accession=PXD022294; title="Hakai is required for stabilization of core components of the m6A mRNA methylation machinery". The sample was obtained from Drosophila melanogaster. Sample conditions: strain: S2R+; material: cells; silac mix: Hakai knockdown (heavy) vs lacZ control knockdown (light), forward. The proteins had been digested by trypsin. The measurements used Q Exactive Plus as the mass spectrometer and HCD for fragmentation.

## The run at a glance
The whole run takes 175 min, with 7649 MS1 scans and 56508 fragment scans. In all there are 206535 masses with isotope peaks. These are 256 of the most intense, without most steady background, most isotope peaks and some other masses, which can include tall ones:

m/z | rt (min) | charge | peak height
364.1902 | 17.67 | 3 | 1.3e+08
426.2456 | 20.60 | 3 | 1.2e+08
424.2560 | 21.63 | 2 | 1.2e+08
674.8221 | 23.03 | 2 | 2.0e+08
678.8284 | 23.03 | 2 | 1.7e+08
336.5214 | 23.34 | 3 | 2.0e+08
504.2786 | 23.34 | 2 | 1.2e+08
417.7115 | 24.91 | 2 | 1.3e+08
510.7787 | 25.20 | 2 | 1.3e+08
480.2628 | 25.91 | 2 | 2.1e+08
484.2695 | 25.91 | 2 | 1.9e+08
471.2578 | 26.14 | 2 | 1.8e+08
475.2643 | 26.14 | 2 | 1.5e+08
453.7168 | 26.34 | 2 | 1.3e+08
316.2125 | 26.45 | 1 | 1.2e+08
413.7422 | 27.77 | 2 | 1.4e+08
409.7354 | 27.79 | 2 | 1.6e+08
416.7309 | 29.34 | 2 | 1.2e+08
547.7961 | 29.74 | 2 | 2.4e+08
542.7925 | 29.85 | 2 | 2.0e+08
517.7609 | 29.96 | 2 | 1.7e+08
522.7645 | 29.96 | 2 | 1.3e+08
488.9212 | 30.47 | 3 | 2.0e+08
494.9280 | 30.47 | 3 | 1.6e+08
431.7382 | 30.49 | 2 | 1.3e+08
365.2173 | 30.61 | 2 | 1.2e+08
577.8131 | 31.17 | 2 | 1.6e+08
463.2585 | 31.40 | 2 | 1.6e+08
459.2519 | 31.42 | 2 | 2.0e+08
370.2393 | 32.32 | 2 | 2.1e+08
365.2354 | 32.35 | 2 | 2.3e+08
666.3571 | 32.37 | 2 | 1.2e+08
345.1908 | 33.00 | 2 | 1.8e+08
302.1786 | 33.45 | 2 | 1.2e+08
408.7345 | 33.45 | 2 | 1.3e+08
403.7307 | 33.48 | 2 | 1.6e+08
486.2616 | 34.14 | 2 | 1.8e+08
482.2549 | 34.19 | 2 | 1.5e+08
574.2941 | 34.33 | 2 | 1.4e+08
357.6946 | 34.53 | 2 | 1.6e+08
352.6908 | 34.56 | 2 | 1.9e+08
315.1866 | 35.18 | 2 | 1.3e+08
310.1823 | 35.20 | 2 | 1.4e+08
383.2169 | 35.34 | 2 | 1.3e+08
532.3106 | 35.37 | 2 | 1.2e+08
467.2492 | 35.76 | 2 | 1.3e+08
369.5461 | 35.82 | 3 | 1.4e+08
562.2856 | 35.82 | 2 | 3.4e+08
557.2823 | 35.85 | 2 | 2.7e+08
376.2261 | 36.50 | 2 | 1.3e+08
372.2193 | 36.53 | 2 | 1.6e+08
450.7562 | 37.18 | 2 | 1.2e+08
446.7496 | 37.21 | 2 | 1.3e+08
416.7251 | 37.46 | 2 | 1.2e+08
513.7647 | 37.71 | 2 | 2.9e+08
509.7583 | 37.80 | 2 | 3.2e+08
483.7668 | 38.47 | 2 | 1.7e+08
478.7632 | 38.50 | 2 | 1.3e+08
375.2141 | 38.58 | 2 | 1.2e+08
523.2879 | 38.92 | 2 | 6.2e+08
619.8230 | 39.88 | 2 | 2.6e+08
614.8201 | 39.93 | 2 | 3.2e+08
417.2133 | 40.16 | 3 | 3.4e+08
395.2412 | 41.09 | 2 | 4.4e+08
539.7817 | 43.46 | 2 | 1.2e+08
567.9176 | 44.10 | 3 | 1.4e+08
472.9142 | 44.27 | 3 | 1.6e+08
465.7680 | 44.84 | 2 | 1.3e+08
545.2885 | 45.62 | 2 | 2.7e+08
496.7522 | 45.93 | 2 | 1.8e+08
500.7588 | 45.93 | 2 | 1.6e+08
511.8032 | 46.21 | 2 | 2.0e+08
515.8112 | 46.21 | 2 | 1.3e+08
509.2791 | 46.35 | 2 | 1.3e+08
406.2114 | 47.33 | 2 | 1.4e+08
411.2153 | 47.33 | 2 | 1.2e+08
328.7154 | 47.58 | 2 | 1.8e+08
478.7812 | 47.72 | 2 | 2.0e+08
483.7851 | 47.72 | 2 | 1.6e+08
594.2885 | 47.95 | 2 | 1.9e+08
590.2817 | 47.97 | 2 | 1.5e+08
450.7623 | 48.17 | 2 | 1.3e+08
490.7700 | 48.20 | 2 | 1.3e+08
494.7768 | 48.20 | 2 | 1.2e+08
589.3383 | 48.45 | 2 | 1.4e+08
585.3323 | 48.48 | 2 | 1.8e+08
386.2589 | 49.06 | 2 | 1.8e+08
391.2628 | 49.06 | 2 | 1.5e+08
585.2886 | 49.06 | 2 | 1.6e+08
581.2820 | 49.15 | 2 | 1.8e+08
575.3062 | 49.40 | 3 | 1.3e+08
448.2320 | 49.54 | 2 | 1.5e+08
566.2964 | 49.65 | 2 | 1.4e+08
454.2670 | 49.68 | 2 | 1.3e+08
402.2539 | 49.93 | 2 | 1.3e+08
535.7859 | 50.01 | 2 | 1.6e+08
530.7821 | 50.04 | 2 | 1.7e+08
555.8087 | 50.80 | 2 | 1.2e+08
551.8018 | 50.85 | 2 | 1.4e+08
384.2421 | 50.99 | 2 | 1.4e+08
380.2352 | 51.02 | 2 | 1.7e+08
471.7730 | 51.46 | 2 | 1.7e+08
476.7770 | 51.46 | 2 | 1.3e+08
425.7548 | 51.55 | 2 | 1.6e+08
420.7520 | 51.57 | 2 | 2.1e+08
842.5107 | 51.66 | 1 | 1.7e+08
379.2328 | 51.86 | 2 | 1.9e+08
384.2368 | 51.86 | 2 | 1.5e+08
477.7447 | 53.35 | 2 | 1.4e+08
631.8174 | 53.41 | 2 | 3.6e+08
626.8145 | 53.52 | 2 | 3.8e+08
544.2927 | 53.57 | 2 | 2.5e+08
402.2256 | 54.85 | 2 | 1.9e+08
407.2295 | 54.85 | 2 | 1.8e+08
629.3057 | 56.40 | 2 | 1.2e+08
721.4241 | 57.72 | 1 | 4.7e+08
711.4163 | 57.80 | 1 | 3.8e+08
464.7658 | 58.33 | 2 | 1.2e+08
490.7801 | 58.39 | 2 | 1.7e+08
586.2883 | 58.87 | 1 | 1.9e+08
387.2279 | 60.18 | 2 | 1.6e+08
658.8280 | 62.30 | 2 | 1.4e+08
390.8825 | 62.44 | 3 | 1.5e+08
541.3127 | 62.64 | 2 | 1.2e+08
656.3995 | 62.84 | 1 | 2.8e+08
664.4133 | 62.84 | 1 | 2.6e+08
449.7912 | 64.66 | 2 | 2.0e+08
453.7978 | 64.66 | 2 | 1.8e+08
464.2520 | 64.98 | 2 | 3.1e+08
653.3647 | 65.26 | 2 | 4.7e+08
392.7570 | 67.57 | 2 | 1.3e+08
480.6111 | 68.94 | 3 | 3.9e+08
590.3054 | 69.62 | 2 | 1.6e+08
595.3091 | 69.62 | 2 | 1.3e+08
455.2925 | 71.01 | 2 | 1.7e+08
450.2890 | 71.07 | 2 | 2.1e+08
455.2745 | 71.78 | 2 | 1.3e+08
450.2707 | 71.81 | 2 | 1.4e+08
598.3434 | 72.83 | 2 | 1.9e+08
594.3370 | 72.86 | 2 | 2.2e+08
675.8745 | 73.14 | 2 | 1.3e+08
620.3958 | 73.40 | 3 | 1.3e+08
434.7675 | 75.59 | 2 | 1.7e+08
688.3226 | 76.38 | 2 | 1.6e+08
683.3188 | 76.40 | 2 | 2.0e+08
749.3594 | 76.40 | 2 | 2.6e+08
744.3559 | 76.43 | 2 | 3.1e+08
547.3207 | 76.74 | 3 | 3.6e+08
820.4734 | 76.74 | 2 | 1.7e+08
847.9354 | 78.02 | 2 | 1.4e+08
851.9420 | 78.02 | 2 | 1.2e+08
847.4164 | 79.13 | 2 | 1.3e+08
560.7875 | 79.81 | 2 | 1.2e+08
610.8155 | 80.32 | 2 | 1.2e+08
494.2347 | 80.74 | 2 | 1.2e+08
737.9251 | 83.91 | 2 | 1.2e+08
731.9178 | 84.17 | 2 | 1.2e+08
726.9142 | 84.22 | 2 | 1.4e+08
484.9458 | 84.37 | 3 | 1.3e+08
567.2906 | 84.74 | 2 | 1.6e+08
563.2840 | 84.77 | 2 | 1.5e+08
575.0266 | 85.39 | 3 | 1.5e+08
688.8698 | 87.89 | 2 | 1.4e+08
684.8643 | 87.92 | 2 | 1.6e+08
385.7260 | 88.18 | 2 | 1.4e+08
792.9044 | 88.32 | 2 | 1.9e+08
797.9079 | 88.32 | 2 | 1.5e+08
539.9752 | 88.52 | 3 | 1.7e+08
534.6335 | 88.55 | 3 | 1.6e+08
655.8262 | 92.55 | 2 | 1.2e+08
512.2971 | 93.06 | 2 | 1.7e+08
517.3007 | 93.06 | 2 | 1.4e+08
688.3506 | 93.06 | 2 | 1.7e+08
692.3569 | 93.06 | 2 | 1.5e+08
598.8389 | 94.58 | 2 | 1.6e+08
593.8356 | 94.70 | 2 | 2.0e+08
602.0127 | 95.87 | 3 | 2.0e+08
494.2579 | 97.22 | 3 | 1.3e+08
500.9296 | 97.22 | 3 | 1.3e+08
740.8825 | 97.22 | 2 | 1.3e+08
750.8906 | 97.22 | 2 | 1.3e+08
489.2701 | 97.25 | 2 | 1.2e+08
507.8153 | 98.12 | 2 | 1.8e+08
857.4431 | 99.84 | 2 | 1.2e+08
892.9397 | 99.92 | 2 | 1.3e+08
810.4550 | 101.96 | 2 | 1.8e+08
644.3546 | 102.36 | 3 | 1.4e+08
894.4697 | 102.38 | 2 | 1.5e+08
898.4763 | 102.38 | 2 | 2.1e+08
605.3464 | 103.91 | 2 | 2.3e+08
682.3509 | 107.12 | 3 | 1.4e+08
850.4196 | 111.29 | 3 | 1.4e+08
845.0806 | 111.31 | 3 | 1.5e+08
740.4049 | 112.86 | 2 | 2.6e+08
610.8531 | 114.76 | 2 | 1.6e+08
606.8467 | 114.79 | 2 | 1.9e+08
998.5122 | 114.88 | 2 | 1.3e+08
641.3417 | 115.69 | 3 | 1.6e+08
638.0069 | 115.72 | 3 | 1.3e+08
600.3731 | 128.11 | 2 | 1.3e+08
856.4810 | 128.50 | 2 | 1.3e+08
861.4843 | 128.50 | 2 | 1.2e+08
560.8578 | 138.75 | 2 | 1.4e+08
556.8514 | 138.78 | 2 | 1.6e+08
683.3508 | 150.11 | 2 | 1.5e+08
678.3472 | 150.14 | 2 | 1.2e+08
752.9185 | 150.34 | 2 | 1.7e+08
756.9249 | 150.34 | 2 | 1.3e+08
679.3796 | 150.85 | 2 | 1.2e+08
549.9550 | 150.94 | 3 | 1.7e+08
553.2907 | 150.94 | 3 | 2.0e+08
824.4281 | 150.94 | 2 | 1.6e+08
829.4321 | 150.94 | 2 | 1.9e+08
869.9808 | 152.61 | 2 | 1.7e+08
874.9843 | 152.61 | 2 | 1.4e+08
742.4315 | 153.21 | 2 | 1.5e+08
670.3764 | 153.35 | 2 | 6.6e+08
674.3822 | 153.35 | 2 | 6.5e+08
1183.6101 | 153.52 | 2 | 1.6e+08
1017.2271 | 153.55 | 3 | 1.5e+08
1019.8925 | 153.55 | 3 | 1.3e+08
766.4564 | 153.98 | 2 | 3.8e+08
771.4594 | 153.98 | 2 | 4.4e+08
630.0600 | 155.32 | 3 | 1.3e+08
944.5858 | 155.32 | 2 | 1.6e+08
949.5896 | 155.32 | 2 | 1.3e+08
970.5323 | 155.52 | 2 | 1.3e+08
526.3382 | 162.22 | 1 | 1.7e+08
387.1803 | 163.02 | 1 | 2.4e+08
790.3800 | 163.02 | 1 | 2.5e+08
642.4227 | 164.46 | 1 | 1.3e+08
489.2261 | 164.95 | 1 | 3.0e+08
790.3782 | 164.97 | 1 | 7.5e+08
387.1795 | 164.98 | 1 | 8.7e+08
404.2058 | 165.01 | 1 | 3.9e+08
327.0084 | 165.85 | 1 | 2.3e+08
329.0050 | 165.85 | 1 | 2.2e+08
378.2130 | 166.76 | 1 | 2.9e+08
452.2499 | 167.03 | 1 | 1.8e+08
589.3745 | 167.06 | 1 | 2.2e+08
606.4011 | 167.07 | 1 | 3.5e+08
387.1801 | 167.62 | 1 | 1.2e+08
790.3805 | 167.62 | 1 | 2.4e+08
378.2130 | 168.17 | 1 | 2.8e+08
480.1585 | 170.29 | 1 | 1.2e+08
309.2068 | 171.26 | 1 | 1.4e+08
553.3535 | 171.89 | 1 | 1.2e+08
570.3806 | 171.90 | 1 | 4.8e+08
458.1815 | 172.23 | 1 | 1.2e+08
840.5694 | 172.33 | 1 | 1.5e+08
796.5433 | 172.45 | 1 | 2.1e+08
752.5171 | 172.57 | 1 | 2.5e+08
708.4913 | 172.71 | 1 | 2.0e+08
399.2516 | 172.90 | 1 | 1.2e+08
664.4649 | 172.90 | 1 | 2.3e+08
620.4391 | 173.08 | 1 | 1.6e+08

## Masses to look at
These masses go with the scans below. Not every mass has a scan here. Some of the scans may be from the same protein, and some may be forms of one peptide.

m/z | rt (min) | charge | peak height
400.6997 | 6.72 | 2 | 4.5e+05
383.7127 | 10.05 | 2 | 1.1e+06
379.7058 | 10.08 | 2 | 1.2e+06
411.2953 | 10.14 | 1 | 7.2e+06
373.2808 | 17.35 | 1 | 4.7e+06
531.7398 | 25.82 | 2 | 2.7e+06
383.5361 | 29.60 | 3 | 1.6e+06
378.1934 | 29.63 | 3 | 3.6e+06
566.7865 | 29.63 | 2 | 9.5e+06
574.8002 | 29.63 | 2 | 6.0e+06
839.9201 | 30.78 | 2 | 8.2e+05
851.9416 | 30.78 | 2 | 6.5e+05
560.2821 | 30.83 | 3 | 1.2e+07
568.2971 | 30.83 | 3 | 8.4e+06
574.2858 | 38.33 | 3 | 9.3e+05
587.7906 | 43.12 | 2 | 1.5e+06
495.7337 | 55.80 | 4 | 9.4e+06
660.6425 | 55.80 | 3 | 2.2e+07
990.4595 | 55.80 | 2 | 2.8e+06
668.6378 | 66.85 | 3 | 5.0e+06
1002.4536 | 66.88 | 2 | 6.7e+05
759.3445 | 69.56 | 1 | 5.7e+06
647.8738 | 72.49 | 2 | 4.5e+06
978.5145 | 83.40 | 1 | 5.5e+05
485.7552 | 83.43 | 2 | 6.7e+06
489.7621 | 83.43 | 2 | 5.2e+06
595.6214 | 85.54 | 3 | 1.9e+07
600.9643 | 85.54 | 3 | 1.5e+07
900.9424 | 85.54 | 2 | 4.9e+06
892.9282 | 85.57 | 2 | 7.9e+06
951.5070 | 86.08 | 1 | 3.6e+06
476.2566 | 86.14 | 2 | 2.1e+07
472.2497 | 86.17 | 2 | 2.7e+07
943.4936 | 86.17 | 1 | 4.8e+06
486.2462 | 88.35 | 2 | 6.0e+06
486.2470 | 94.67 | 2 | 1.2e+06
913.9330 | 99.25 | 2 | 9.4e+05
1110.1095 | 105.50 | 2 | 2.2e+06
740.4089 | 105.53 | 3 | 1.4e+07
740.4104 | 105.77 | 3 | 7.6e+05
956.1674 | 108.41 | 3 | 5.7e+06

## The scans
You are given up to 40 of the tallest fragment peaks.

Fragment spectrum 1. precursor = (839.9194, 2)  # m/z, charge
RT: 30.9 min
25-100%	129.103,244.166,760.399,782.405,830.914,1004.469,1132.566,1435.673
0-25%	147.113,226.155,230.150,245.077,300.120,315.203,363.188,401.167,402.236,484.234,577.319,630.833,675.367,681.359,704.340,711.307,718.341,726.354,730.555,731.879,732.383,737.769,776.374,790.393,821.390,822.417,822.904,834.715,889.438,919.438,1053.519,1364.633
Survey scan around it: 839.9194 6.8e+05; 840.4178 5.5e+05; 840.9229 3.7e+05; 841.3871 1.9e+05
Ion assignments: y1 147.113 | y2 244.166 | y3 315.203 | y4 402.236 | y7 760.399 | y8 889.438 | y9 1004.469 | y10 1132.566 | y11++ 630.833 | y12++ 681.359 | y13++ 731.879 | y14++ 782.405 | b6 675.367 | b7 790.393 | b8 919.438 | b12 1364.633 | b13 1435.673 | b13++ 718.341 | y1-H2O 129.103 | y2-H2O 226.155 | b3-H2O 300.120 | b4-H2O 401.167 | precursor-H2O++ 830.914 | internal-TK 230.150 | internal-DE 245.077 | y13++ iso1 732.383
Best candidate: DTTTKKDEPNFSAPK, secure, 99%

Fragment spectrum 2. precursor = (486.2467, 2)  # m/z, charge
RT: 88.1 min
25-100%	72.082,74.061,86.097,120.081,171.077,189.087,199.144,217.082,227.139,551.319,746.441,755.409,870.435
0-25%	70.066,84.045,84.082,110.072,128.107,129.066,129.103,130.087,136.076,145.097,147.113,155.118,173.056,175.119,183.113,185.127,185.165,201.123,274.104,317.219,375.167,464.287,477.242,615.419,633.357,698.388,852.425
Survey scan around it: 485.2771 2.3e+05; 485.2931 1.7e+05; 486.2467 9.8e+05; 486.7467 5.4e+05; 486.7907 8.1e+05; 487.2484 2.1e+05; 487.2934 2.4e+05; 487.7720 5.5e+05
Ion assignments: y1 147.113 | y3 317.219 | y4 464.287 | y5 551.319 | y6 698.388 | y7 755.409 | y8 870.435 | b2 217.082 | b3 274.104 | y1-H2O 129.103 | y1-NH3 130.087 | y8-H2O 852.425 | a1 74.061 | a2 189.087 | precursor-H2O++ 477.242 | internal-N[Deamidated]G 173.056 | K-NH3 immonium 84.082 | L/I immonium 86.097 | F immonium 120.081
Best candidate: TN[Deamidated]GFSFGLK, secure, 99%

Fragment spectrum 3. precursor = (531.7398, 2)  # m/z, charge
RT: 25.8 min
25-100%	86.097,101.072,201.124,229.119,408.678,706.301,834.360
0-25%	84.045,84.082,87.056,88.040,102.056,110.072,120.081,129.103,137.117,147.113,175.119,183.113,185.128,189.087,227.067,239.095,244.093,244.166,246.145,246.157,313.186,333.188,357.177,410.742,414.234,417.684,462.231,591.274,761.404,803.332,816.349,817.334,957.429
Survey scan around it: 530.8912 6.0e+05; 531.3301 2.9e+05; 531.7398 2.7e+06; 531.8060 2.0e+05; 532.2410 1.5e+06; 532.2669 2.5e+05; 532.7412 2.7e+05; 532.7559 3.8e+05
Ion assignments: y1 175.119 | y2 246.157 | y3 333.188 | y4 462.231 | y5 591.274 | y6 706.301 | y7 834.360 | y7++ 417.684 | b2 229.119 | b3 357.177 | y7-H2O 816.349 | y7-H2O++ 408.678 | a1 88.040 | a2 201.124 | internal-QD 244.093 | E-H2O immonium 84.045 | L/I immonium 86.097 | Q immonium 101.072 | E immonium 102.056
Best candidate: DLQDEESAR, secure, 99%

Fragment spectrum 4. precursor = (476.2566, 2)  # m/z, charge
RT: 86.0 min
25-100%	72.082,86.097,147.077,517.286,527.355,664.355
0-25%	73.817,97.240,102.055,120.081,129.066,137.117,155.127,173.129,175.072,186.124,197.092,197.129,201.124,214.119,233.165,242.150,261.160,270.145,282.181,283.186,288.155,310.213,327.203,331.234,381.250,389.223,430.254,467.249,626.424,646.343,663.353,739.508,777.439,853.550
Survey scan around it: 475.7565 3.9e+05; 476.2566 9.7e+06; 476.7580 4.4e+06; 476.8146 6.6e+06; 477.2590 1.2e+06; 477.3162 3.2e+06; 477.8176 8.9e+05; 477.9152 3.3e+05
Ion assignments: y1 155.127 | y3 283.186 | y4 430.254 | y5 517.286 | y6 664.355 | y7 777.439 | y7++ 389.223 | b2 175.072 | b3 288.155 | y1-H2O 137.117 | y6-H2O 646.343 | b3-H2O 270.145 | a2 147.077 | precursor-H2O++ 467.249 | internal-GA 129.066 | internal-SI-CO 173.129 | internal-SI 201.124 | internal-IF-CO 233.165 | internal-IF 261.160 | L/I immonium 86.097 | F immonium 120.081
Best candidate: SSIFSFGAK[Label:13C(6)15N(2)], secure, 99%

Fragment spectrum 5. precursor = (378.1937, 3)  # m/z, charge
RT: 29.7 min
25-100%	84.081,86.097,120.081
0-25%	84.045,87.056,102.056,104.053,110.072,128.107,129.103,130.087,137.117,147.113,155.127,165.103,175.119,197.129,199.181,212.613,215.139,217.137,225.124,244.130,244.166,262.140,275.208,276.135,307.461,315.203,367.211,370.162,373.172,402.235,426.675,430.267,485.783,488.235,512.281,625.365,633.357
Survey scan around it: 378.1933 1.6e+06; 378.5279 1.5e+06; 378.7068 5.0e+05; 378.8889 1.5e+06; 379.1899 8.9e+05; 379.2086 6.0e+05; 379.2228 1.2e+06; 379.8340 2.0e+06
Against scan 1, the neutral mass is about 546.26 Da lighter. The peaks in common include scan 1's y1, y2, y3 and y4. Shifted by that mass: that scan's b7 to 244.130 (b2 here), b8 to 373.172 (b3 here).
Ion assignments: y1 147.113 | y2 244.166 | y3 315.203 | y4 402.235 | b2 244.130 | b3 373.172 | y1-H2O 129.103 | y1-NH3 130.087 | E-H2O immonium 84.045 | K-NH3 immonium 84.081 | N immonium 87.056 | E immonium 102.056 | F immonium 120.081
Best candidate: KDEPNFSAPK, secure, 99%

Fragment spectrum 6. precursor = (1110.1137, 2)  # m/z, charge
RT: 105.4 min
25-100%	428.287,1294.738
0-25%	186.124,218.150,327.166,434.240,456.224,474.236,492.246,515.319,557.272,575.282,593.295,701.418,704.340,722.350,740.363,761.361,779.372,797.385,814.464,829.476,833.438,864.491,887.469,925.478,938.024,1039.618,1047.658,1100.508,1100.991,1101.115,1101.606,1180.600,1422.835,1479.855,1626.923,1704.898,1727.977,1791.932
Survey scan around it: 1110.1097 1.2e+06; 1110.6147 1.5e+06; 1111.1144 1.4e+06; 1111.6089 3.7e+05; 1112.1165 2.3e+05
Ion assignments: y2 218.150 | y4 428.287 | y5 515.319 | y7 701.418 | y9 829.476 | y11 1039.618 | y14 1294.738 | y15 1422.835 | y16 1479.855 | y17 1626.923 | y18 1727.977 | y18++ 864.491 | y19++ 938.024 | b5 492.246 | b6 593.295 | b7 740.363 | b8 797.385 | b9 925.478 | b12 1180.600 | b18 1704.898 | b19 1791.932 | b4-H2O 327.166 | b5-H2O 474.236 | b6-H2O 575.282 | b7-H2O 722.350 | b8-H2O 779.372 | b19-H2O++ 887.469 | precursor-NH3++ 1101.606 | internal-GK 186.124 | internal-TFGK 434.240
Best candidate: AATTFTFGKPSAPIGASVSPLAK, secure, 99%

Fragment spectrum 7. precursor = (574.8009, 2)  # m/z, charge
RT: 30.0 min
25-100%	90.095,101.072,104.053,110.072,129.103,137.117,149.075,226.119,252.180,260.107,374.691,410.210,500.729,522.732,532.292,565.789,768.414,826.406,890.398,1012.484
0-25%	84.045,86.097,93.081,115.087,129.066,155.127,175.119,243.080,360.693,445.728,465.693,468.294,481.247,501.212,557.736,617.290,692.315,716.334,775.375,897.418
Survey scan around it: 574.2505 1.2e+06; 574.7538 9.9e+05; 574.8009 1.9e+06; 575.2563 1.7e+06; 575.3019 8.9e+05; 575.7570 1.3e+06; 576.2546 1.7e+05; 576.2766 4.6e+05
Ion assignments: y1 155.127 | y2 252.180 | y7 768.414 | y9 1012.484 | b8 897.418 | y1-H2O 137.117 | precursor-H2O++ 565.789 | E-H2O immonium 84.045
Best candidate: K[Label:13C(6)15N(2)]DEPNFSAPK[Label:13C(6)15N(2)], uncertain, 60%

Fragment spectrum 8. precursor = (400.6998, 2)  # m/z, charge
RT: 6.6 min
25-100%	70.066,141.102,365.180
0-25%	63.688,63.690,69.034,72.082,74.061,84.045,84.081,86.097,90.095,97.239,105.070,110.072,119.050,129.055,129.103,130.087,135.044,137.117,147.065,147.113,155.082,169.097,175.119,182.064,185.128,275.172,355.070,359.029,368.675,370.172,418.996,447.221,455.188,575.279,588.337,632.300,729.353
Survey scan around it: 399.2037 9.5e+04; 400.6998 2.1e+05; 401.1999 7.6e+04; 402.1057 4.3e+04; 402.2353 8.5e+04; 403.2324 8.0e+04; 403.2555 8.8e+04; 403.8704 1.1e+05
Ion assignments: y1 147.113 | y3 275.172 | y5 447.221 | y7 575.279 | y8 632.300 | y9 729.353 | y9++ 365.180 | b2 169.097 | y1-H2O 129.103 | y1-NH3 130.087 | a2 141.102 | internal-PG 155.082 | internal-PGGAGD 455.188 | P immonium 70.066 | K-NH3 immonium 84.081
Best candidate: APGGAGDGAK, secure, 99%

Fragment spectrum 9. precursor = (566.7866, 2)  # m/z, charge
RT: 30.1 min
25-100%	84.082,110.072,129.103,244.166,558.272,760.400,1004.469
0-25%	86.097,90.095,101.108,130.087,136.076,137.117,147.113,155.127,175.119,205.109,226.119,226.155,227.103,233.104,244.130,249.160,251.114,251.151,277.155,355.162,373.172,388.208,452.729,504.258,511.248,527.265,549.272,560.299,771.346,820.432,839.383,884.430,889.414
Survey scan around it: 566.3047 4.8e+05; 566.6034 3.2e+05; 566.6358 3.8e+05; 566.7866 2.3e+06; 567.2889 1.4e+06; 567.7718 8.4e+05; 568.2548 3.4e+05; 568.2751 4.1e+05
Same neutral mass as scan 5, at another charge and at about the same time. Recurring here: scan 5's b2, b3, y1 and y2.
Ion assignments: y1 147.113 | y2 244.166 | y7 760.400 | y9 1004.469 | b2 244.130 | b3 373.172 | b8 889.414 | y1-H2O 129.103 | y1-NH3 130.087 | y2-H2O 226.155 | b2-H2O 226.119 | b2-NH3 227.103 | b3-H2O 355.162 | a1 101.108 | precursor-NH3++ 558.272 | K-NH3 immonium 84.082
Best candidate: KDEPNFSAPK, secure, 99%

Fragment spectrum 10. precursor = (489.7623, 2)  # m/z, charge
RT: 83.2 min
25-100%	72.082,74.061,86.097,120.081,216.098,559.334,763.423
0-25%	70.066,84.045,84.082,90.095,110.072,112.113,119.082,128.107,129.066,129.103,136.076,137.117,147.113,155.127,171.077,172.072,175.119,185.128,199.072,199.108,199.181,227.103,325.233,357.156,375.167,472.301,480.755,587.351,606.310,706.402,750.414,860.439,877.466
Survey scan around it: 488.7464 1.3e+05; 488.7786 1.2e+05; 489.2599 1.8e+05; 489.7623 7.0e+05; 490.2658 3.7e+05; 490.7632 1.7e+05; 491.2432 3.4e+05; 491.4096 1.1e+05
Ion assignments: y1 155.127 | y3 325.233 | y4 472.301 | y5 559.334 | y6 706.402 | y7 763.423 | y8 877.466 | b2 216.098 | y1-H2O 137.117 | y8-NH3 860.439 | b2-NH3 199.072 | a1 74.061 | precursor-H2O++ 480.755 | internal-NG 172.072 | L/I immonium 86.097 | F immonium 120.081
Best candidate: TNGFSFGLK[Label:13C(6)15N(2)], secure, 99%

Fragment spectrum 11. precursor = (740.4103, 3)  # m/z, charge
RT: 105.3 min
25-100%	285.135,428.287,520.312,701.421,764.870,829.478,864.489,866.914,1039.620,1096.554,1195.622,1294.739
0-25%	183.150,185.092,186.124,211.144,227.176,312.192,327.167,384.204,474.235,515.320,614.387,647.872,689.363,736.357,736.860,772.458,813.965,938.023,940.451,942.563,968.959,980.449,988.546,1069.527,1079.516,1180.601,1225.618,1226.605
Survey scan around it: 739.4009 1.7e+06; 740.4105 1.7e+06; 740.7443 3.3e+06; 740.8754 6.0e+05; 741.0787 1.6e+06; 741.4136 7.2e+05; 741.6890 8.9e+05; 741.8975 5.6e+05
Same neutral mass as scan 6, at another charge and at about the same time. Recurring here: scan 6's y4, y5, y7, y9, y11, y14, y18++ and y19++.
Ion assignments: y4 428.287 | y5 515.320 | y6 614.387 | y7 701.421 | y8 772.458 | y9 829.478 | y10 942.563 | y11 1039.620 | y11++ 520.312 | y14 1294.739 | y14++ 647.872 | y17++ 813.965 | y18++ 864.489 | y19++ 938.023 | y20++ 988.546 | b12 1180.601 | b4-H2O 327.167 | b5-H2O 474.235 | internal-PI-CO 183.150 | internal-PS 185.092 | internal-GK 186.124 | internal-PI 211.144
Best candidate: AATTFTFGKPSAPIGASVSPLAK, secure, 99%

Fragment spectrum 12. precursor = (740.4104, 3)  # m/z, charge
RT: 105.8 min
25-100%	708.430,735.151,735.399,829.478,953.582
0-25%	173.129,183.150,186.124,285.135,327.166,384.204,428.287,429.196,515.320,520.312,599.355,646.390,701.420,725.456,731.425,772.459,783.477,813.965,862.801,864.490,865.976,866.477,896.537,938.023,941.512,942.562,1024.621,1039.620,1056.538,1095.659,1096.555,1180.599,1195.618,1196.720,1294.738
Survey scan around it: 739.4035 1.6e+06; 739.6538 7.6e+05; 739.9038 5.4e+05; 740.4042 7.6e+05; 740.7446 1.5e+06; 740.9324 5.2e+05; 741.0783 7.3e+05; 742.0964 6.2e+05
Same precursor as scan 11 and at about the same time. The peaks in common include scan 11's y9, y10, y11, y11++, y14, y17++, y18++ and y19++.
Ion assignments: y4 428.287 | y5 515.320 | y7 701.420 | y8 772.459 | y9 829.478 | y10 942.562 | y11 1039.620 | y11++ 520.312 | y14 1294.738 | y17++ 813.965 | y18++ 864.490 | y19++ 938.023 | b12 1180.599 | y16-H2O++ 731.425 | b4-H2O 327.166
Best candidate: AATTFTFGKPSAPIGASVSPLAK, secure, 99%

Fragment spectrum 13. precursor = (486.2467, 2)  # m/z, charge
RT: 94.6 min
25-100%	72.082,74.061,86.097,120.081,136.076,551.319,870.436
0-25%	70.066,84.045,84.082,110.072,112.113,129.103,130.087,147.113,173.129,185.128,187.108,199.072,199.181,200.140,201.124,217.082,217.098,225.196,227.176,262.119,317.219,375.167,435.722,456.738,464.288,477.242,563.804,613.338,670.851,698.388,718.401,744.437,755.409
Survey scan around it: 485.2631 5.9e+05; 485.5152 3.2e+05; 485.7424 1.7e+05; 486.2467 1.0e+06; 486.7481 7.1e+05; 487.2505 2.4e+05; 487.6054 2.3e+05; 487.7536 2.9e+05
The same precursor as scan 2, but 7 min later. The peaks in common include scan 2's b2, y1, y3, y4, y5, y6, y7 and y8.
Ion assignments: y1 147.113 | y3 317.219 | y4 464.288 | y5 551.319 | y6 698.388 | y7 755.409 | y8 870.436 | y8++ 435.722 | b2 217.082 | y1-H2O 129.103 | y1-NH3 130.087 | b2-H2O 199.072 | a1 74.061 | precursor-H2O++ 477.242 | K-NH3 immonium 84.082 | L/I immonium 86.097 | F immonium 120.081
Best candidate: TN[Deamidated]GFSFGLK, secure, 99%

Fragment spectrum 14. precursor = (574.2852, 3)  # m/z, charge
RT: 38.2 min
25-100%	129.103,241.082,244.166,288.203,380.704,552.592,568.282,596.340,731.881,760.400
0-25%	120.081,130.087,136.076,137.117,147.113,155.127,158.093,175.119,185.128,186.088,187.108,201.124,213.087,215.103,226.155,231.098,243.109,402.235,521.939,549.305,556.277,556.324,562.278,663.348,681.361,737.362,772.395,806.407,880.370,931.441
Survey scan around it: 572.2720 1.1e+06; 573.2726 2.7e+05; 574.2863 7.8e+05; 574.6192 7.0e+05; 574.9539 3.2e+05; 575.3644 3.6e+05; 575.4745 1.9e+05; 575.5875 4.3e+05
Against scan 1, the neutral mass is about 42.01 Da heavier. The peaks in common include scan 1's y1, y2, y4, y7, y12++ and y13++.
Ion assignments: y1 147.113 | y2 244.166 | y4 402.235 | y5 549.305 | y6 663.348 | y7 760.400 | y7++ 380.704 | y12++ 681.361 | y13++ 731.881 | y14+++ 521.939 | y1-H2O 129.103 | y1-NH3 130.087 | y2-H2O 226.155 | b2-H2O 241.082 | a2 231.098 | precursor-H2O+++ 568.282 | F immonium 120.081
Best candidate: [Acetyl]-DTTTKKDEPNFSAPK, probable, 85%

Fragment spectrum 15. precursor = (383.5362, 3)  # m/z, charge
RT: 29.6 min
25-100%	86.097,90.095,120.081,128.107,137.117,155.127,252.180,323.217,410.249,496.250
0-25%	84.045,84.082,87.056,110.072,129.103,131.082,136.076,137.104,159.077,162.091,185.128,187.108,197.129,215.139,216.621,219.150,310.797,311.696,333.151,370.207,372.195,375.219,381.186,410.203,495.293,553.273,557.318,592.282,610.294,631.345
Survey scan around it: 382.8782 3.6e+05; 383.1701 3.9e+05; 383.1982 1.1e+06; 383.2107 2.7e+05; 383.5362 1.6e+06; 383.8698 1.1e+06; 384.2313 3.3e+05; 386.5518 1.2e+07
Ion assignments: y1 155.127 | y2 252.180 | y3 323.217 | y4 410.249 | y5 557.318 | b3 381.186 | b5 592.282 | y1-H2O 137.117 | E-H2O immonium 84.045 | N immonium 87.056 | F immonium 120.081
Best candidate: K[Label:13C(6)15N(2)]DEPNFSAPK[Label:13C(6)15N(2)], secure, 99%

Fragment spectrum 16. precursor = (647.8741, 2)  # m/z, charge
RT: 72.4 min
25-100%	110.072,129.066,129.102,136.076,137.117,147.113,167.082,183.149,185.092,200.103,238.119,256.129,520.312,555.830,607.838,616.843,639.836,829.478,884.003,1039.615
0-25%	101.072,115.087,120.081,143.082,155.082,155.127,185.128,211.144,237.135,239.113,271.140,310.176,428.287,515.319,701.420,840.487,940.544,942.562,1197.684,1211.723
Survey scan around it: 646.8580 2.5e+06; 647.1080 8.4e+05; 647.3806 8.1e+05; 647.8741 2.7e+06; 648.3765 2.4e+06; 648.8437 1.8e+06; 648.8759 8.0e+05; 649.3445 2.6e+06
Relative to scan 11, this peptide measures about 924.48 Da lighter. The peaks in common include scan 11's y4, y5, y7, y9, y10, y11 and y11++. Shifted by that mass: that scan's b12 to 256.129 (b3 here).
Ion assignments: y1 147.113 | y4 428.287 | y5 515.319 | y7 701.420 | y9 829.478 | y10 942.562 | y11 1039.615 | y11++ 520.312 | y12++ 555.830 | y13 1197.684 | b2 185.092 | b3 256.129 | y1-H2O 129.102 | b2-H2O 167.082 | b3-H2O 238.119 | internal-GA-CO 101.072 | internal-GA 129.066 | internal-PI-CO 183.149 | internal-LA 185.128 | internal-PI 211.144
Best candidate: PSAPIGASVSPLAK, secure, 99%

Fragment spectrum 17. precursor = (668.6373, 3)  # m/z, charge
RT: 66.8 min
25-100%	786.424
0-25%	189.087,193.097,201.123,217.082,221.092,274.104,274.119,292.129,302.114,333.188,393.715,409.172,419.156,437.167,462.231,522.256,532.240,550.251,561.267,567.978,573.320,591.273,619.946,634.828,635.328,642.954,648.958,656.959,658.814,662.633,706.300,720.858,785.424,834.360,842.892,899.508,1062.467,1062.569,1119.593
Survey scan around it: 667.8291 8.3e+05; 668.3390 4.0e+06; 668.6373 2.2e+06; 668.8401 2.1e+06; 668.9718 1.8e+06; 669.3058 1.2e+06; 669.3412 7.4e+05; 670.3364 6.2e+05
Against scan 3, the neutral mass is about 941.43 Da heavier. Shared peaks include that scan's y3, y4, y5, y6 and y7.
Ion assignments: y3 333.188 | y4 462.231 | y5 591.273 | y6 706.300 | y7 834.360 | y9 1062.467 | y12++ 720.858 | y14++ 842.892 | y7-NH3++ 409.172 | b2-H2O 302.114 | a2 292.129 | precursor-H2O+++ 662.633
Best candidate: [Acetyl]-NYDEHLKDLQDEESAR, probable, 85%

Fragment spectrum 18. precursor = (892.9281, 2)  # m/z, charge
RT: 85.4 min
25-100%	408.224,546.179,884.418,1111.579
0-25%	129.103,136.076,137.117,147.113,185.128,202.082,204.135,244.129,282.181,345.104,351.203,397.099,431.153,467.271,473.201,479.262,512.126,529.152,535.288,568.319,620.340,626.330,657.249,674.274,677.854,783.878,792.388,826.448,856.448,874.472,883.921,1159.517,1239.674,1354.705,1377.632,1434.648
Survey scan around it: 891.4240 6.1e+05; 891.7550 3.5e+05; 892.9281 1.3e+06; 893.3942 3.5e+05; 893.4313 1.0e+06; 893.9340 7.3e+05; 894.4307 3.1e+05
Ion assignments: y1 147.113 | y2 204.135 | y3 351.203 | y4 408.224 | y5 479.262 | y6 626.330 | y8 826.448 | y11 1111.579 | y12 1239.674 | y12++ 620.340 | y13 1354.705 | y13++ 677.854 | y15++ 792.388 | b2 202.082 | b4 431.153 | b5 546.179 | b6 674.274 | b11 1159.517 | b13 1377.632 | b14 1434.648 | y1-H2O 129.103 | y15-NH3++ 783.878 | b5-NH3 529.152 | b6-NH3 657.249 | precursor-H2O++ 883.921 | precursor-NH3++ 884.418 | internal-DK 244.129 | internal-NDD 345.104 | internal-NDDK 473.201
Best candidate: SNNDDKPSTSLFAGFGK, secure, 99%

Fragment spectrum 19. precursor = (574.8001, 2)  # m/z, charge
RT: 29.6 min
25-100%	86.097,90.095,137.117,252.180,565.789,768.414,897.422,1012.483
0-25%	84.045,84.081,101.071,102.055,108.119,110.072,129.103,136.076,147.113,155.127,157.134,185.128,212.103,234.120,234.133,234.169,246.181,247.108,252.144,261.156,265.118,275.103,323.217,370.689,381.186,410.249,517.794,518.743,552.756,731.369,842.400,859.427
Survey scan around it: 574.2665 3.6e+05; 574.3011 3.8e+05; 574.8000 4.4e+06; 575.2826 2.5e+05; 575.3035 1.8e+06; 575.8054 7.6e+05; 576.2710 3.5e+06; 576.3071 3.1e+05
The same neutral mass as scan 15, in a different charge state and at about the same time. Shared peaks include scan 15's b3, y1, y2, y3 and y4.
Ion assignments: y1 155.127 | y2 252.180 | y3 323.217 | y4 410.249 | y7 768.414 | y9 1012.483 | b2 252.144 | b3 381.186 | b8 897.422 | y1-H2O 137.117 | y2-H2O 234.169 | b2-H2O 234.133 | precursor-H2O++ 565.789 | E-H2O immonium 84.045 | E immonium 102.055
Best candidate: K[Label:13C(6)15N(2)]DEPNFSAPK[Label:13C(6)15N(2)], secure, 99%

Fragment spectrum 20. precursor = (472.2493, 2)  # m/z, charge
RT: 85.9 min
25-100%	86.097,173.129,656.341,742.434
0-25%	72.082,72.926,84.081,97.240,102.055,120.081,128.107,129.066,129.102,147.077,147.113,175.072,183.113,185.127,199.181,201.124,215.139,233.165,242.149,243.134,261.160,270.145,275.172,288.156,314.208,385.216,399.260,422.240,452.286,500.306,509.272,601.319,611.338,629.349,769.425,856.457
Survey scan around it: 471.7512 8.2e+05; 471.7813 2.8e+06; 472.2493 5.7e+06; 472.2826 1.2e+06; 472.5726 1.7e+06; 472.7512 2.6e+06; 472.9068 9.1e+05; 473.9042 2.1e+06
Against scan 4, the neutral mass is about 8.01 Da lighter. Shared peaks include scan 4's b2 and b3. Moved by the same mass: scan 4's y1 to 147.113, y3 to 275.172, y4 to 422.240, y5 to 509.272, y6 to 656.341.
Ion assignments: y1 147.113 | y3 275.172 | y4 422.240 | y5 509.272 | y6 656.341 | y7 769.425 | y7++ 385.216 | y8 856.457 | b2 175.072 | b3 288.156 | y1-H2O 129.102 | y2-NH3 201.124 | b3-H2O 270.145 | a2 147.077 | internal-GA 129.066 | internal-IF-CO 233.165 | internal-IF 261.160 | K-NH3 immonium 84.081 | L/I immonium 86.097 | F immonium 120.081
Best candidate: SSIFSFGAK, secure, 99%

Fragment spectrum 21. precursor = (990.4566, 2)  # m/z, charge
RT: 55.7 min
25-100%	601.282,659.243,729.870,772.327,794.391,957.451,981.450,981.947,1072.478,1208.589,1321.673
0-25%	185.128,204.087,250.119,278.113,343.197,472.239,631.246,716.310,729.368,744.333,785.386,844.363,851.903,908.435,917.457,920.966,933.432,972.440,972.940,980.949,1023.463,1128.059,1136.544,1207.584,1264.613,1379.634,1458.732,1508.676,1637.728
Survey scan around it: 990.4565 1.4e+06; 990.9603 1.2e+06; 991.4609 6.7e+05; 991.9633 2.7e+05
Ion assignments: y1 185.128 | y3 343.197 | y4 472.239 | y5 601.282 | y6 716.310 | y7 844.363 | y8 957.451 | y9 1072.478 | y10 1208.589 | y11 1321.673 | y12 1458.732 | y12++ 729.870 | y13++ 794.391 | y14++ 851.903 | y15++ 933.432 | b2 278.113 | b5 659.243 | b6 772.327 | b7 908.435 | b8 1023.463 | b9 1136.544 | b10 1264.613 | b11 1379.634 | b12 1508.676 | b13 1637.728 | y13-H2O++ 785.386 | a2 250.119 | a5 631.246 | a6 744.333 | precursor-H2O++ 981.450 | precursor-NH3++ 981.947
Best candidate: NYDEHLK[Label:13C(6)15N(2)]DLQDEESAR[Label:13C(6)15N(4)], secure, 99%

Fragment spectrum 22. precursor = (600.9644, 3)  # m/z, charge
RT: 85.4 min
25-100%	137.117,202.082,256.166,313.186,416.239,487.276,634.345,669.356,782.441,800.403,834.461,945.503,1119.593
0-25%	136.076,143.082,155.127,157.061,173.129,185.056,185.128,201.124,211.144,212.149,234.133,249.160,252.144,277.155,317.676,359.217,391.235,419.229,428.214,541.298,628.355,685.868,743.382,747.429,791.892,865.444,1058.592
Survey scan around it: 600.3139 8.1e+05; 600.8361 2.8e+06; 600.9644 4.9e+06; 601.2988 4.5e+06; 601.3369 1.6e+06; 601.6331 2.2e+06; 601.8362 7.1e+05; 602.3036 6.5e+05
Against scan 18, the neutral mass is about 16.03 Da heavier. The peaks in common include that scan's b2. Moved by the same mass, divided by the ion's charge: that scan's y12++ to 628.355, y13++ to 685.868, y15++ to 800.403.
Ion assignments: y1 155.127 | y2 212.149 | y3 359.217 | y4 416.239 | y5 487.276 | y6 634.345 | y6++ 317.676 | y7 747.429 | y8 834.461 | y11 1119.593 | y12++ 628.355 | y13++ 685.868 | y14++ 743.382 | y15++ 800.403 | b2 202.082 | y1-H2O 137.117 | y15-NH3++ 791.892 | b2-NH3 185.056 | internal-SL-CO 173.129 | internal-SL 201.124 | internal-DK[Label:13C(6)15N(2)] 252.144 | internal-SLFA 419.229
Best candidate: SNNDDK[Label:13C(6)15N(2)]PSTSLFAGFGK[Label:13C(6)15N(2)], secure, 99%

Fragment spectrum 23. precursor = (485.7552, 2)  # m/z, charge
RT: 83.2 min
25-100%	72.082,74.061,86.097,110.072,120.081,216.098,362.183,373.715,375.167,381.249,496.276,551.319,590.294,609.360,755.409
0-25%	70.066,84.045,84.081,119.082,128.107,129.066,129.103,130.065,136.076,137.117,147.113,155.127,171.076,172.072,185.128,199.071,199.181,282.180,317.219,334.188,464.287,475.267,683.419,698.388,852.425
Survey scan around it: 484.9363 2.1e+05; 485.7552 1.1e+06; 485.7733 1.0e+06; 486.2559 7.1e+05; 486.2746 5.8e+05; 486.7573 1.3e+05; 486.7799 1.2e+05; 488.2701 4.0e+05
Against scan 2, the neutral mass is about 0.98 Da lighter. Shared peaks include scan 2's y1, y3, y4, y5, y6 and y7. Moved by the same mass: that scan's b2 to 216.098.
Ion assignments: y1 147.113 | y3 317.219 | y4 464.287 | y5 551.319 | y6 698.388 | y7 755.409 | b2 216.098 | y1-H2O 129.103 | y8-NH3 852.425 | b2-NH3 199.071 | a1 74.061 | internal-NG 172.072 | K-NH3 immonium 84.081 | L/I immonium 86.097 | F immonium 120.081
Best candidate: TNGFSFGLK, secure, 99%

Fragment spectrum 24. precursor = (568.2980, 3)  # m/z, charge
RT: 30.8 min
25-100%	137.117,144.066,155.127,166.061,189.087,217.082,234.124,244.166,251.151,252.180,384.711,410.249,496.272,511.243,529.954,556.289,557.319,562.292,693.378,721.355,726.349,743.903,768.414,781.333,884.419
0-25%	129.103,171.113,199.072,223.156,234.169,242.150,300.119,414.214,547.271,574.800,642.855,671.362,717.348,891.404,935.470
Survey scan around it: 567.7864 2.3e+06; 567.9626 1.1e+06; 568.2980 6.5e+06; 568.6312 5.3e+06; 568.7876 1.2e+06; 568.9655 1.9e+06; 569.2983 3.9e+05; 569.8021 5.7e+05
Relative to scan 1, this peptide measures about 24.05 Da heavier. Shifted by that mass, divided by the ion's charge: that scan's y11++ to 642.855, y12++ to 693.378, y13++ to 743.903.
Ion assignments: y1 155.127 | y2 252.180 | y4 410.249 | y5 557.319 | y6 671.362 | y7 768.414 | y7++ 384.711 | y10++ 574.800 | y11++ 642.855 | y12++ 693.378 | y13++ 743.903 | y13+++ 496.272 | y14+++ 529.954 | b2 217.082 | b8 935.470 | b13++ 726.349 | y1-H2O 137.117 | y2-H2O 234.169 | b2-H2O 199.072 | b3-H2O 300.119 | b13-H2O++ 717.348 | a2 189.087 | precursor-H2O+++ 562.292
Best candidate: DTTTK[Label:13C(6)15N(2)]K[Label:13C(6)15N(2)]DEPNFSAPK[Label:13C(6)15N(2)], secure, 99%

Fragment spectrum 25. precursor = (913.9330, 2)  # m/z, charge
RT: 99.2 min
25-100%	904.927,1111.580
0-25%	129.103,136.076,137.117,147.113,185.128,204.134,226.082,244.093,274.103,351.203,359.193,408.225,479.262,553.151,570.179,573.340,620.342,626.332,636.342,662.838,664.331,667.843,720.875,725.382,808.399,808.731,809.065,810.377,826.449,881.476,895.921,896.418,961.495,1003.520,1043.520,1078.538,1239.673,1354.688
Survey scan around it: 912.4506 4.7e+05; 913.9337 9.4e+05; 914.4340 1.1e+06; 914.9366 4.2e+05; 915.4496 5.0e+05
Relative to scan 18, the neutral mass is about 42.01 Da heavier. Shared peaks include scan 18's y3, y4, y5, y6, y8, y11, y12 and y12++. Shifted by that mass: that scan's b2 to 244.093.
Ion assignments: y1 147.113 | y2 204.134 | y3 351.203 | y4 408.225 | y5 479.262 | y6 626.332 | y8 826.449 | y11 1111.580 | y12 1239.673 | y12++ 620.342 | b2 244.093 | y1-H2O 129.103 | b2-H2O 226.082 | b5-H2O 570.179 | precursor-H2O++ 904.927
Best candidate: [Acetyl]-SNNDDKPSTSLFAGFGK, probable, 90%

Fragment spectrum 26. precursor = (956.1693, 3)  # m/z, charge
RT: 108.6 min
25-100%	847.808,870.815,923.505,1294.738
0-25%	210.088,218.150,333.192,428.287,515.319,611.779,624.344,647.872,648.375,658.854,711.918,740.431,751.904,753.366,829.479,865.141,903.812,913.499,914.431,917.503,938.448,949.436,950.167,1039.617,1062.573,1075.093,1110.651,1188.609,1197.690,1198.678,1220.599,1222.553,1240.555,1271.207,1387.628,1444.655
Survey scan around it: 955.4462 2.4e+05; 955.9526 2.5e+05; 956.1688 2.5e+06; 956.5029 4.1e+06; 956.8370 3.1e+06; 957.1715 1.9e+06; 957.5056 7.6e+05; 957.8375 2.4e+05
Against scan 6, the neutral mass is about 647.27 Da heavier. Recurring here: scan 6's y2, y4, y5, y9, y11 and y14. Moved by the same mass: scan 6's b6 to 1240.555 (b12 here), b7 to 1387.628 (b13 here), b8 to 1444.655 (b14 here).
Ion assignments: y2 218.150 | y4 428.287 | y5 515.319 | y9 829.479 | y11 1039.617 | y12 1110.651 | y13 1197.690 | y14 1294.738 | y14++ 647.872 | y15++ 711.918 | y16++ 740.431 | y26++ 1271.207 | y26+++ 847.808 | b12 1240.555 | b13 1387.628 | b14 1444.655 | b18++ 914.431 | b12-H2O 1222.553 | b12-H2O++ 611.779 | precursor-H3PO4+++ 923.505 | precursor-H2O+++ 950.167 | internal-FGK 333.192 | y14++ iso1 648.375
Best candidate: ASS[Phospho]PPKAATTFTFGKPSAPIGASVSPLAK, favoured, 65%; AS[Phospho]SPPKAATTFTFGKPSAPIGASVSPLAK, outside chance, 20%

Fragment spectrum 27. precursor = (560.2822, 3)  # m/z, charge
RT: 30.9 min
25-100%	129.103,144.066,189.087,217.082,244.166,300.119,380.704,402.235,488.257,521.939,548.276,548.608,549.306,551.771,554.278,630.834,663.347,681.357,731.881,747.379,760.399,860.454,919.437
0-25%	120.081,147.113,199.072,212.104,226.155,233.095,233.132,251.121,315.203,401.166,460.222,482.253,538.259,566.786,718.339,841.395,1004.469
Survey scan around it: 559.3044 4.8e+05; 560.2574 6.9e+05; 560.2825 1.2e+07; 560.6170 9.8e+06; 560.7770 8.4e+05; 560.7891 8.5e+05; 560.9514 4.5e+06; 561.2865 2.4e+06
The same neutral mass as scan 1, at another charge and at about the same time. Shared peaks include that scan's y2, y3, y4, y7, y9, y11++, y12++ and y13++.
Ion assignments: y1 147.113 | y2 244.166 | y3 315.203 | y4 402.235 | y5 549.306 | y6 663.347 | y7 760.399 | y7++ 380.704 | y9 1004.469 | y10++ 566.786 | y11++ 630.834 | y12++ 681.357 | y13++ 731.881 | y13+++ 488.257 | y14+++ 521.939 | b2 217.082 | b8 919.437 | b8++ 460.222 | b13++ 718.339 | y1-H2O 129.103 | y2-H2O 226.155 | b2-H2O 199.072 | b3-H2O 300.119 | b4-H2O 401.166 | a2 189.087 | precursor-H2O+++ 554.278 | internal-PN 212.104 | F immonium 120.081
Best candidate: DTTTKKDEPNFSAPK, secure, 99%

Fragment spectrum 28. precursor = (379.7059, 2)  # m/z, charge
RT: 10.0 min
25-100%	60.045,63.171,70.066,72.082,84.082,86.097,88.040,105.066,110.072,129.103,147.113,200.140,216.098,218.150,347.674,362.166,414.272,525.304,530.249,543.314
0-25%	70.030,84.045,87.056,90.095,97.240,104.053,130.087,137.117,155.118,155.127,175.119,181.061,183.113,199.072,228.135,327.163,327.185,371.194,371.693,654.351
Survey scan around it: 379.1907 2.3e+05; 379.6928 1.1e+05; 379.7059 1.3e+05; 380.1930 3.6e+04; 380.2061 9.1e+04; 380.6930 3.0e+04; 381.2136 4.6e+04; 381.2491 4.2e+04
Ion assignments: y1 147.113 | y2 218.150 | y4 414.272 | y5 543.314 | b2 216.098 | y1-H2O 129.103 | y1-NH3 130.087 | y2-H2O 200.140 | y5-H2O 525.304 | y6-NH3 654.351 | y6-H2O++ 327.185 | b2-NH3 199.072 | a1 60.045 | precursor-NH3++ 371.194 | P immonium 70.066 | V immonium 72.082 | E-H2O immonium 84.045 | K-NH3 immonium 84.082
Best candidate: SQEPVAK, secure, 99%

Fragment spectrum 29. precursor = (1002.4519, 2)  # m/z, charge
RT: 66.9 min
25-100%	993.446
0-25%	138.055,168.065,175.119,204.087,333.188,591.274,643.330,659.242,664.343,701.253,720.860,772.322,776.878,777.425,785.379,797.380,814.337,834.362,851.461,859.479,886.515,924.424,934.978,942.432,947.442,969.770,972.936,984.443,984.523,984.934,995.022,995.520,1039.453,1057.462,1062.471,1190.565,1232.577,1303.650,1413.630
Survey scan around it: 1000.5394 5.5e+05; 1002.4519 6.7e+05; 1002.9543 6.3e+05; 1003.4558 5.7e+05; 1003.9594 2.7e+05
The same neutral mass as scan 17, in a different charge state and at about the same time. Recurring here: scan 17's y3, y5, y7, y9 and y12++.
Ion assignments: y1 175.119 | y3 333.188 | y5 591.274 | y7 834.362 | y8 947.442 | y9 1062.471 | y10 1190.565 | y11 1303.650 | y12++ 720.860 | y13++ 785.379 | y15++ 924.424 | b5 701.253 | b6 814.337 | b7 942.432 | b8 1057.462 | b11 1413.630 | b8-H2O 1039.453 | precursor-H2O++ 993.446
Best candidate: [Acetyl]-NYDEHLKDLQDEESAR, probable, 85%

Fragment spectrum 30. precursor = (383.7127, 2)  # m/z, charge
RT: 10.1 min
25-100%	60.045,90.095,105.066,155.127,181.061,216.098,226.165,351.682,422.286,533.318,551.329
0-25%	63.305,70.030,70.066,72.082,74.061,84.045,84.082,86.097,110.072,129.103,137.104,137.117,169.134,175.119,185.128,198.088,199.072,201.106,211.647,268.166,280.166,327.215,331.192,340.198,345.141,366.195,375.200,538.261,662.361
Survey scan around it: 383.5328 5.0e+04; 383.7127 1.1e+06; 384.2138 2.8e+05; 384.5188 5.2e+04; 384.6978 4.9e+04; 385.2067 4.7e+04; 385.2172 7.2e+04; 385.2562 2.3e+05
Relative to scan 28, the neutral mass is about 8.01 Da heavier. The peaks in common include scan 28's b2. Moved by the same mass: that scan's y1 to 155.127, y2 to 226.165, y4 to 422.286, y5 to 551.329.
Ion assignments: y1 155.127 | y2 226.165 | y4 422.286 | y4++ 211.647 | y5 551.329 | y6++ 340.198 | b2 216.098 | b3 345.141 | y1-H2O 137.117 | y5-H2O 533.318 | y6-NH3 662.361 | y6-H2O++ 331.192 | b2-H2O 198.088 | b2-NH3 199.072 | a1 60.045 | precursor-NH3++ 375.200 | internal-PVA 268.166 | P immonium 70.066 | V immonium 72.082 | E-H2O immonium 84.045
Best candidate: SQEPVAK[Label:13C(6)15N(2)], secure, 99%

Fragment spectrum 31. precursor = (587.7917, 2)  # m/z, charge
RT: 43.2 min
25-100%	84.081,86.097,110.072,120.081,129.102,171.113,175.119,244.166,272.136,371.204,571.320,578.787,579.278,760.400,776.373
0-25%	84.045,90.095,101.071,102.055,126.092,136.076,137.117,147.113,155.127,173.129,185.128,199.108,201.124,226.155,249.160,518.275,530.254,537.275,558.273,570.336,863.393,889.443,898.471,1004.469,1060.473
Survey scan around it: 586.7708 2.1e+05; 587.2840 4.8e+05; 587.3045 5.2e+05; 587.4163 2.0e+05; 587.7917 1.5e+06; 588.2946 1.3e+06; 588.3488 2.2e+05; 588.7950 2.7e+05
Relative to scan 9, this peptide measures about 42.01 Da heavier. The peaks in common include that scan's y1, y2, y7 and y9.
Ion assignments: y1 147.113 | y2 244.166 | y7 760.400 | y8 889.443 | y9 1004.469 | b1 171.113 | y1-H2O 129.102 | y2-H2O 226.155 | precursor-H2O++ 578.787 | precursor-NH3++ 579.278 | E-H2O immonium 84.045 | K-NH3 immonium 84.081 | E immonium 102.055 | F immonium 120.081
Best candidate: [Acetyl]-KDEPNFSAPK, probable, 85%

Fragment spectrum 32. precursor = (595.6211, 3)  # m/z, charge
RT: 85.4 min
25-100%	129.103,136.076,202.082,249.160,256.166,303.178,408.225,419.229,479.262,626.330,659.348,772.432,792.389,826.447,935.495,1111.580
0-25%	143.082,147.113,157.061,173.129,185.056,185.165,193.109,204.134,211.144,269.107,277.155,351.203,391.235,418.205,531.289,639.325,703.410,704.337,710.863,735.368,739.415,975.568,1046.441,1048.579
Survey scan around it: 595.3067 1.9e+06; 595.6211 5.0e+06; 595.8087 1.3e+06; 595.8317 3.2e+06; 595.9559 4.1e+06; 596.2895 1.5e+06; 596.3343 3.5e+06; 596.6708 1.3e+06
Same neutral mass as scan 18, in a different charge state and at about the same time. Shared peaks include scan 18's y2, y3, y4, y5, y6, y8, y11 and y15++.
Ion assignments: y1 147.113 | y2 204.134 | y3 351.203 | y4 408.225 | y5 479.262 | y6 626.330 | y7 739.415 | y8 826.447 | y11 1111.580 | y14++ 735.368 | y15++ 792.389 | b2 202.082 | b10 1046.441 | y1-H2O 129.103 | b2-NH3 185.056
Best candidate: SNNDDKPSTSLFAGFGK, secure, 99%
Likely interfering peptide: AALYIQLDQR, 2+, precursor 595.83. Ions: b2 143.082 | b3 256.166 | y2 303.178 | y3 418.205 | b4 419.229 | y4 531.289 | y5 659.348 | y6 772.432 | y7 935.495 | y8 1048.579

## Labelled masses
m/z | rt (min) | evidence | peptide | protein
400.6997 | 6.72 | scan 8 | APGGAGDGAK | Nup50
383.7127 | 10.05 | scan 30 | SQEPVAK[Label:13C(6)15N(2)] | Nup50
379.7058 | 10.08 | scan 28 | SQEPVAK | Nup50
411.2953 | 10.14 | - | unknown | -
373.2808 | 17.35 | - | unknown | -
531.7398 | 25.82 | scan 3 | DLQDEESAR | Nup50
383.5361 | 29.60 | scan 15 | K[Label:13C(6)15N(2)]DEPNFSAPK[Label:13C(6)15N(2)] | Nup50
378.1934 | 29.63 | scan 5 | KDEPNFSAPK | Nup50
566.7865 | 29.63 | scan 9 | KDEPNFSAPK | Nup50
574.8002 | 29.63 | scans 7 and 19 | K[Label:13C(6)15N(2)]DEPNFSAPK[Label:13C(6)15N(2)] | Nup50
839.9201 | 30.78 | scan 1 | DTTTKKDEPNFSAPK | Nup50
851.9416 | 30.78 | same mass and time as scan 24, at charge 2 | DTTTK[Label:13C(6)15N(2)]K[Label:13C(6)15N(2)]DEPNFSAPK[Label:13C(6)15N(2)] | Nup50
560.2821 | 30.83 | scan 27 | DTTTKKDEPNFSAPK | Nup50
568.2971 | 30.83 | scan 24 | DTTTK[Label:13C(6)15N(2)]K[Label:13C(6)15N(2)]DEPNFSAPK[Label:13C(6)15N(2)] | Nup50
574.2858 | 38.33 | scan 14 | [Acetyl]-DTTTKKDEPNFSAPK | Nup50
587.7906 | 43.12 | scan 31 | [Acetyl]-KDEPNFSAPK | Nup50
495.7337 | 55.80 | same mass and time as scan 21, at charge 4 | NYDEHLK[Label:13C(6)15N(2)]DLQDEESAR[Label:13C(6)15N(4)] | Nup50
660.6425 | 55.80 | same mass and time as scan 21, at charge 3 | NYDEHLK[Label:13C(6)15N(2)]DLQDEESAR[Label:13C(6)15N(4)] | Nup50
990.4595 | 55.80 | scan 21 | NYDEHLK[Label:13C(6)15N(2)]DLQDEESAR[Label:13C(6)15N(4)] | Nup50
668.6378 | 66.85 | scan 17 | [Acetyl]-NYDEHLKDLQDEESAR | Nup50
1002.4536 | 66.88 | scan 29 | [Acetyl]-NYDEHLKDLQDEESAR | Nup50
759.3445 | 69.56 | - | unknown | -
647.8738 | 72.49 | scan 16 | PSAPIGASVSPLAK | Nup50
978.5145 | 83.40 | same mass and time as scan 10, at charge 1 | TNGFSFGLK[Label:13C(6)15N(2)] | Nup50
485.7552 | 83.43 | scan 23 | TNGFSFGLK | Nup50
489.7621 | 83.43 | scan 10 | TNGFSFGLK[Label:13C(6)15N(2)] | Nup50
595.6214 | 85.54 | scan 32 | SNNDDKPSTSLFAGFGK | Nup50
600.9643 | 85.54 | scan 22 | SNNDDK[Label:13C(6)15N(2)]PSTSLFAGFGK[Label:13C(6)15N(2)] | Nup50
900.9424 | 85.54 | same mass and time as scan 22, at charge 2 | SNNDDK[Label:13C(6)15N(2)]PSTSLFAGFGK[Label:13C(6)15N(2)] | Nup50
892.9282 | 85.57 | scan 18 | SNNDDKPSTSLFAGFGK | Nup50
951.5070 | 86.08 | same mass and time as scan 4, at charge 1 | SSIFSFGAK[Label:13C(6)15N(2)] | Nup50
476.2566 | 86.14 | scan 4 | SSIFSFGAK[Label:13C(6)15N(2)] | Nup50
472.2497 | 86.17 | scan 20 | SSIFSFGAK | Nup50
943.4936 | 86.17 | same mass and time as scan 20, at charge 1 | SSIFSFGAK | Nup50
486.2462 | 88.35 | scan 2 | TN[Deamidated]GFSFGLK | Nup50
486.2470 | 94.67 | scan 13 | TN[Deamidated]GFSFGLK | Nup50
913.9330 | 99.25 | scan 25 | [Acetyl]-SNNDDKPSTSLFAGFGK | Nup50
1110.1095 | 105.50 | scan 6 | AATTFTFGKPSAPIGASVSPLAK | Nup50
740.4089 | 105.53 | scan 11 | AATTFTFGKPSAPIGASVSPLAK | Nup50
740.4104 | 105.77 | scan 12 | AATTFTFGKPSAPIGASVSPLAK | Nup50
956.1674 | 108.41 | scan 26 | ASS[Phospho]PPKAATTFTFGKPSAPIGASVSPLAK (site uncertain) | Nup50

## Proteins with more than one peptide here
- Scans 1, 2, 3, 4, 5, 6, 8, 9, 10, 11, 12, 13, 14, 15, 16, 17, 18, 19, 20, 21, 22, 23, 24, 25, 26, 27, 28, 29, 30, 31 and 32: 12 peptides of Nuclear pore complex protein Nup50 (Nup50, Q7K0D8). These scans cover residues 228-243, 256-262, 266-294 and 351-410 of its 564 residues. Scan 7 may belong here too.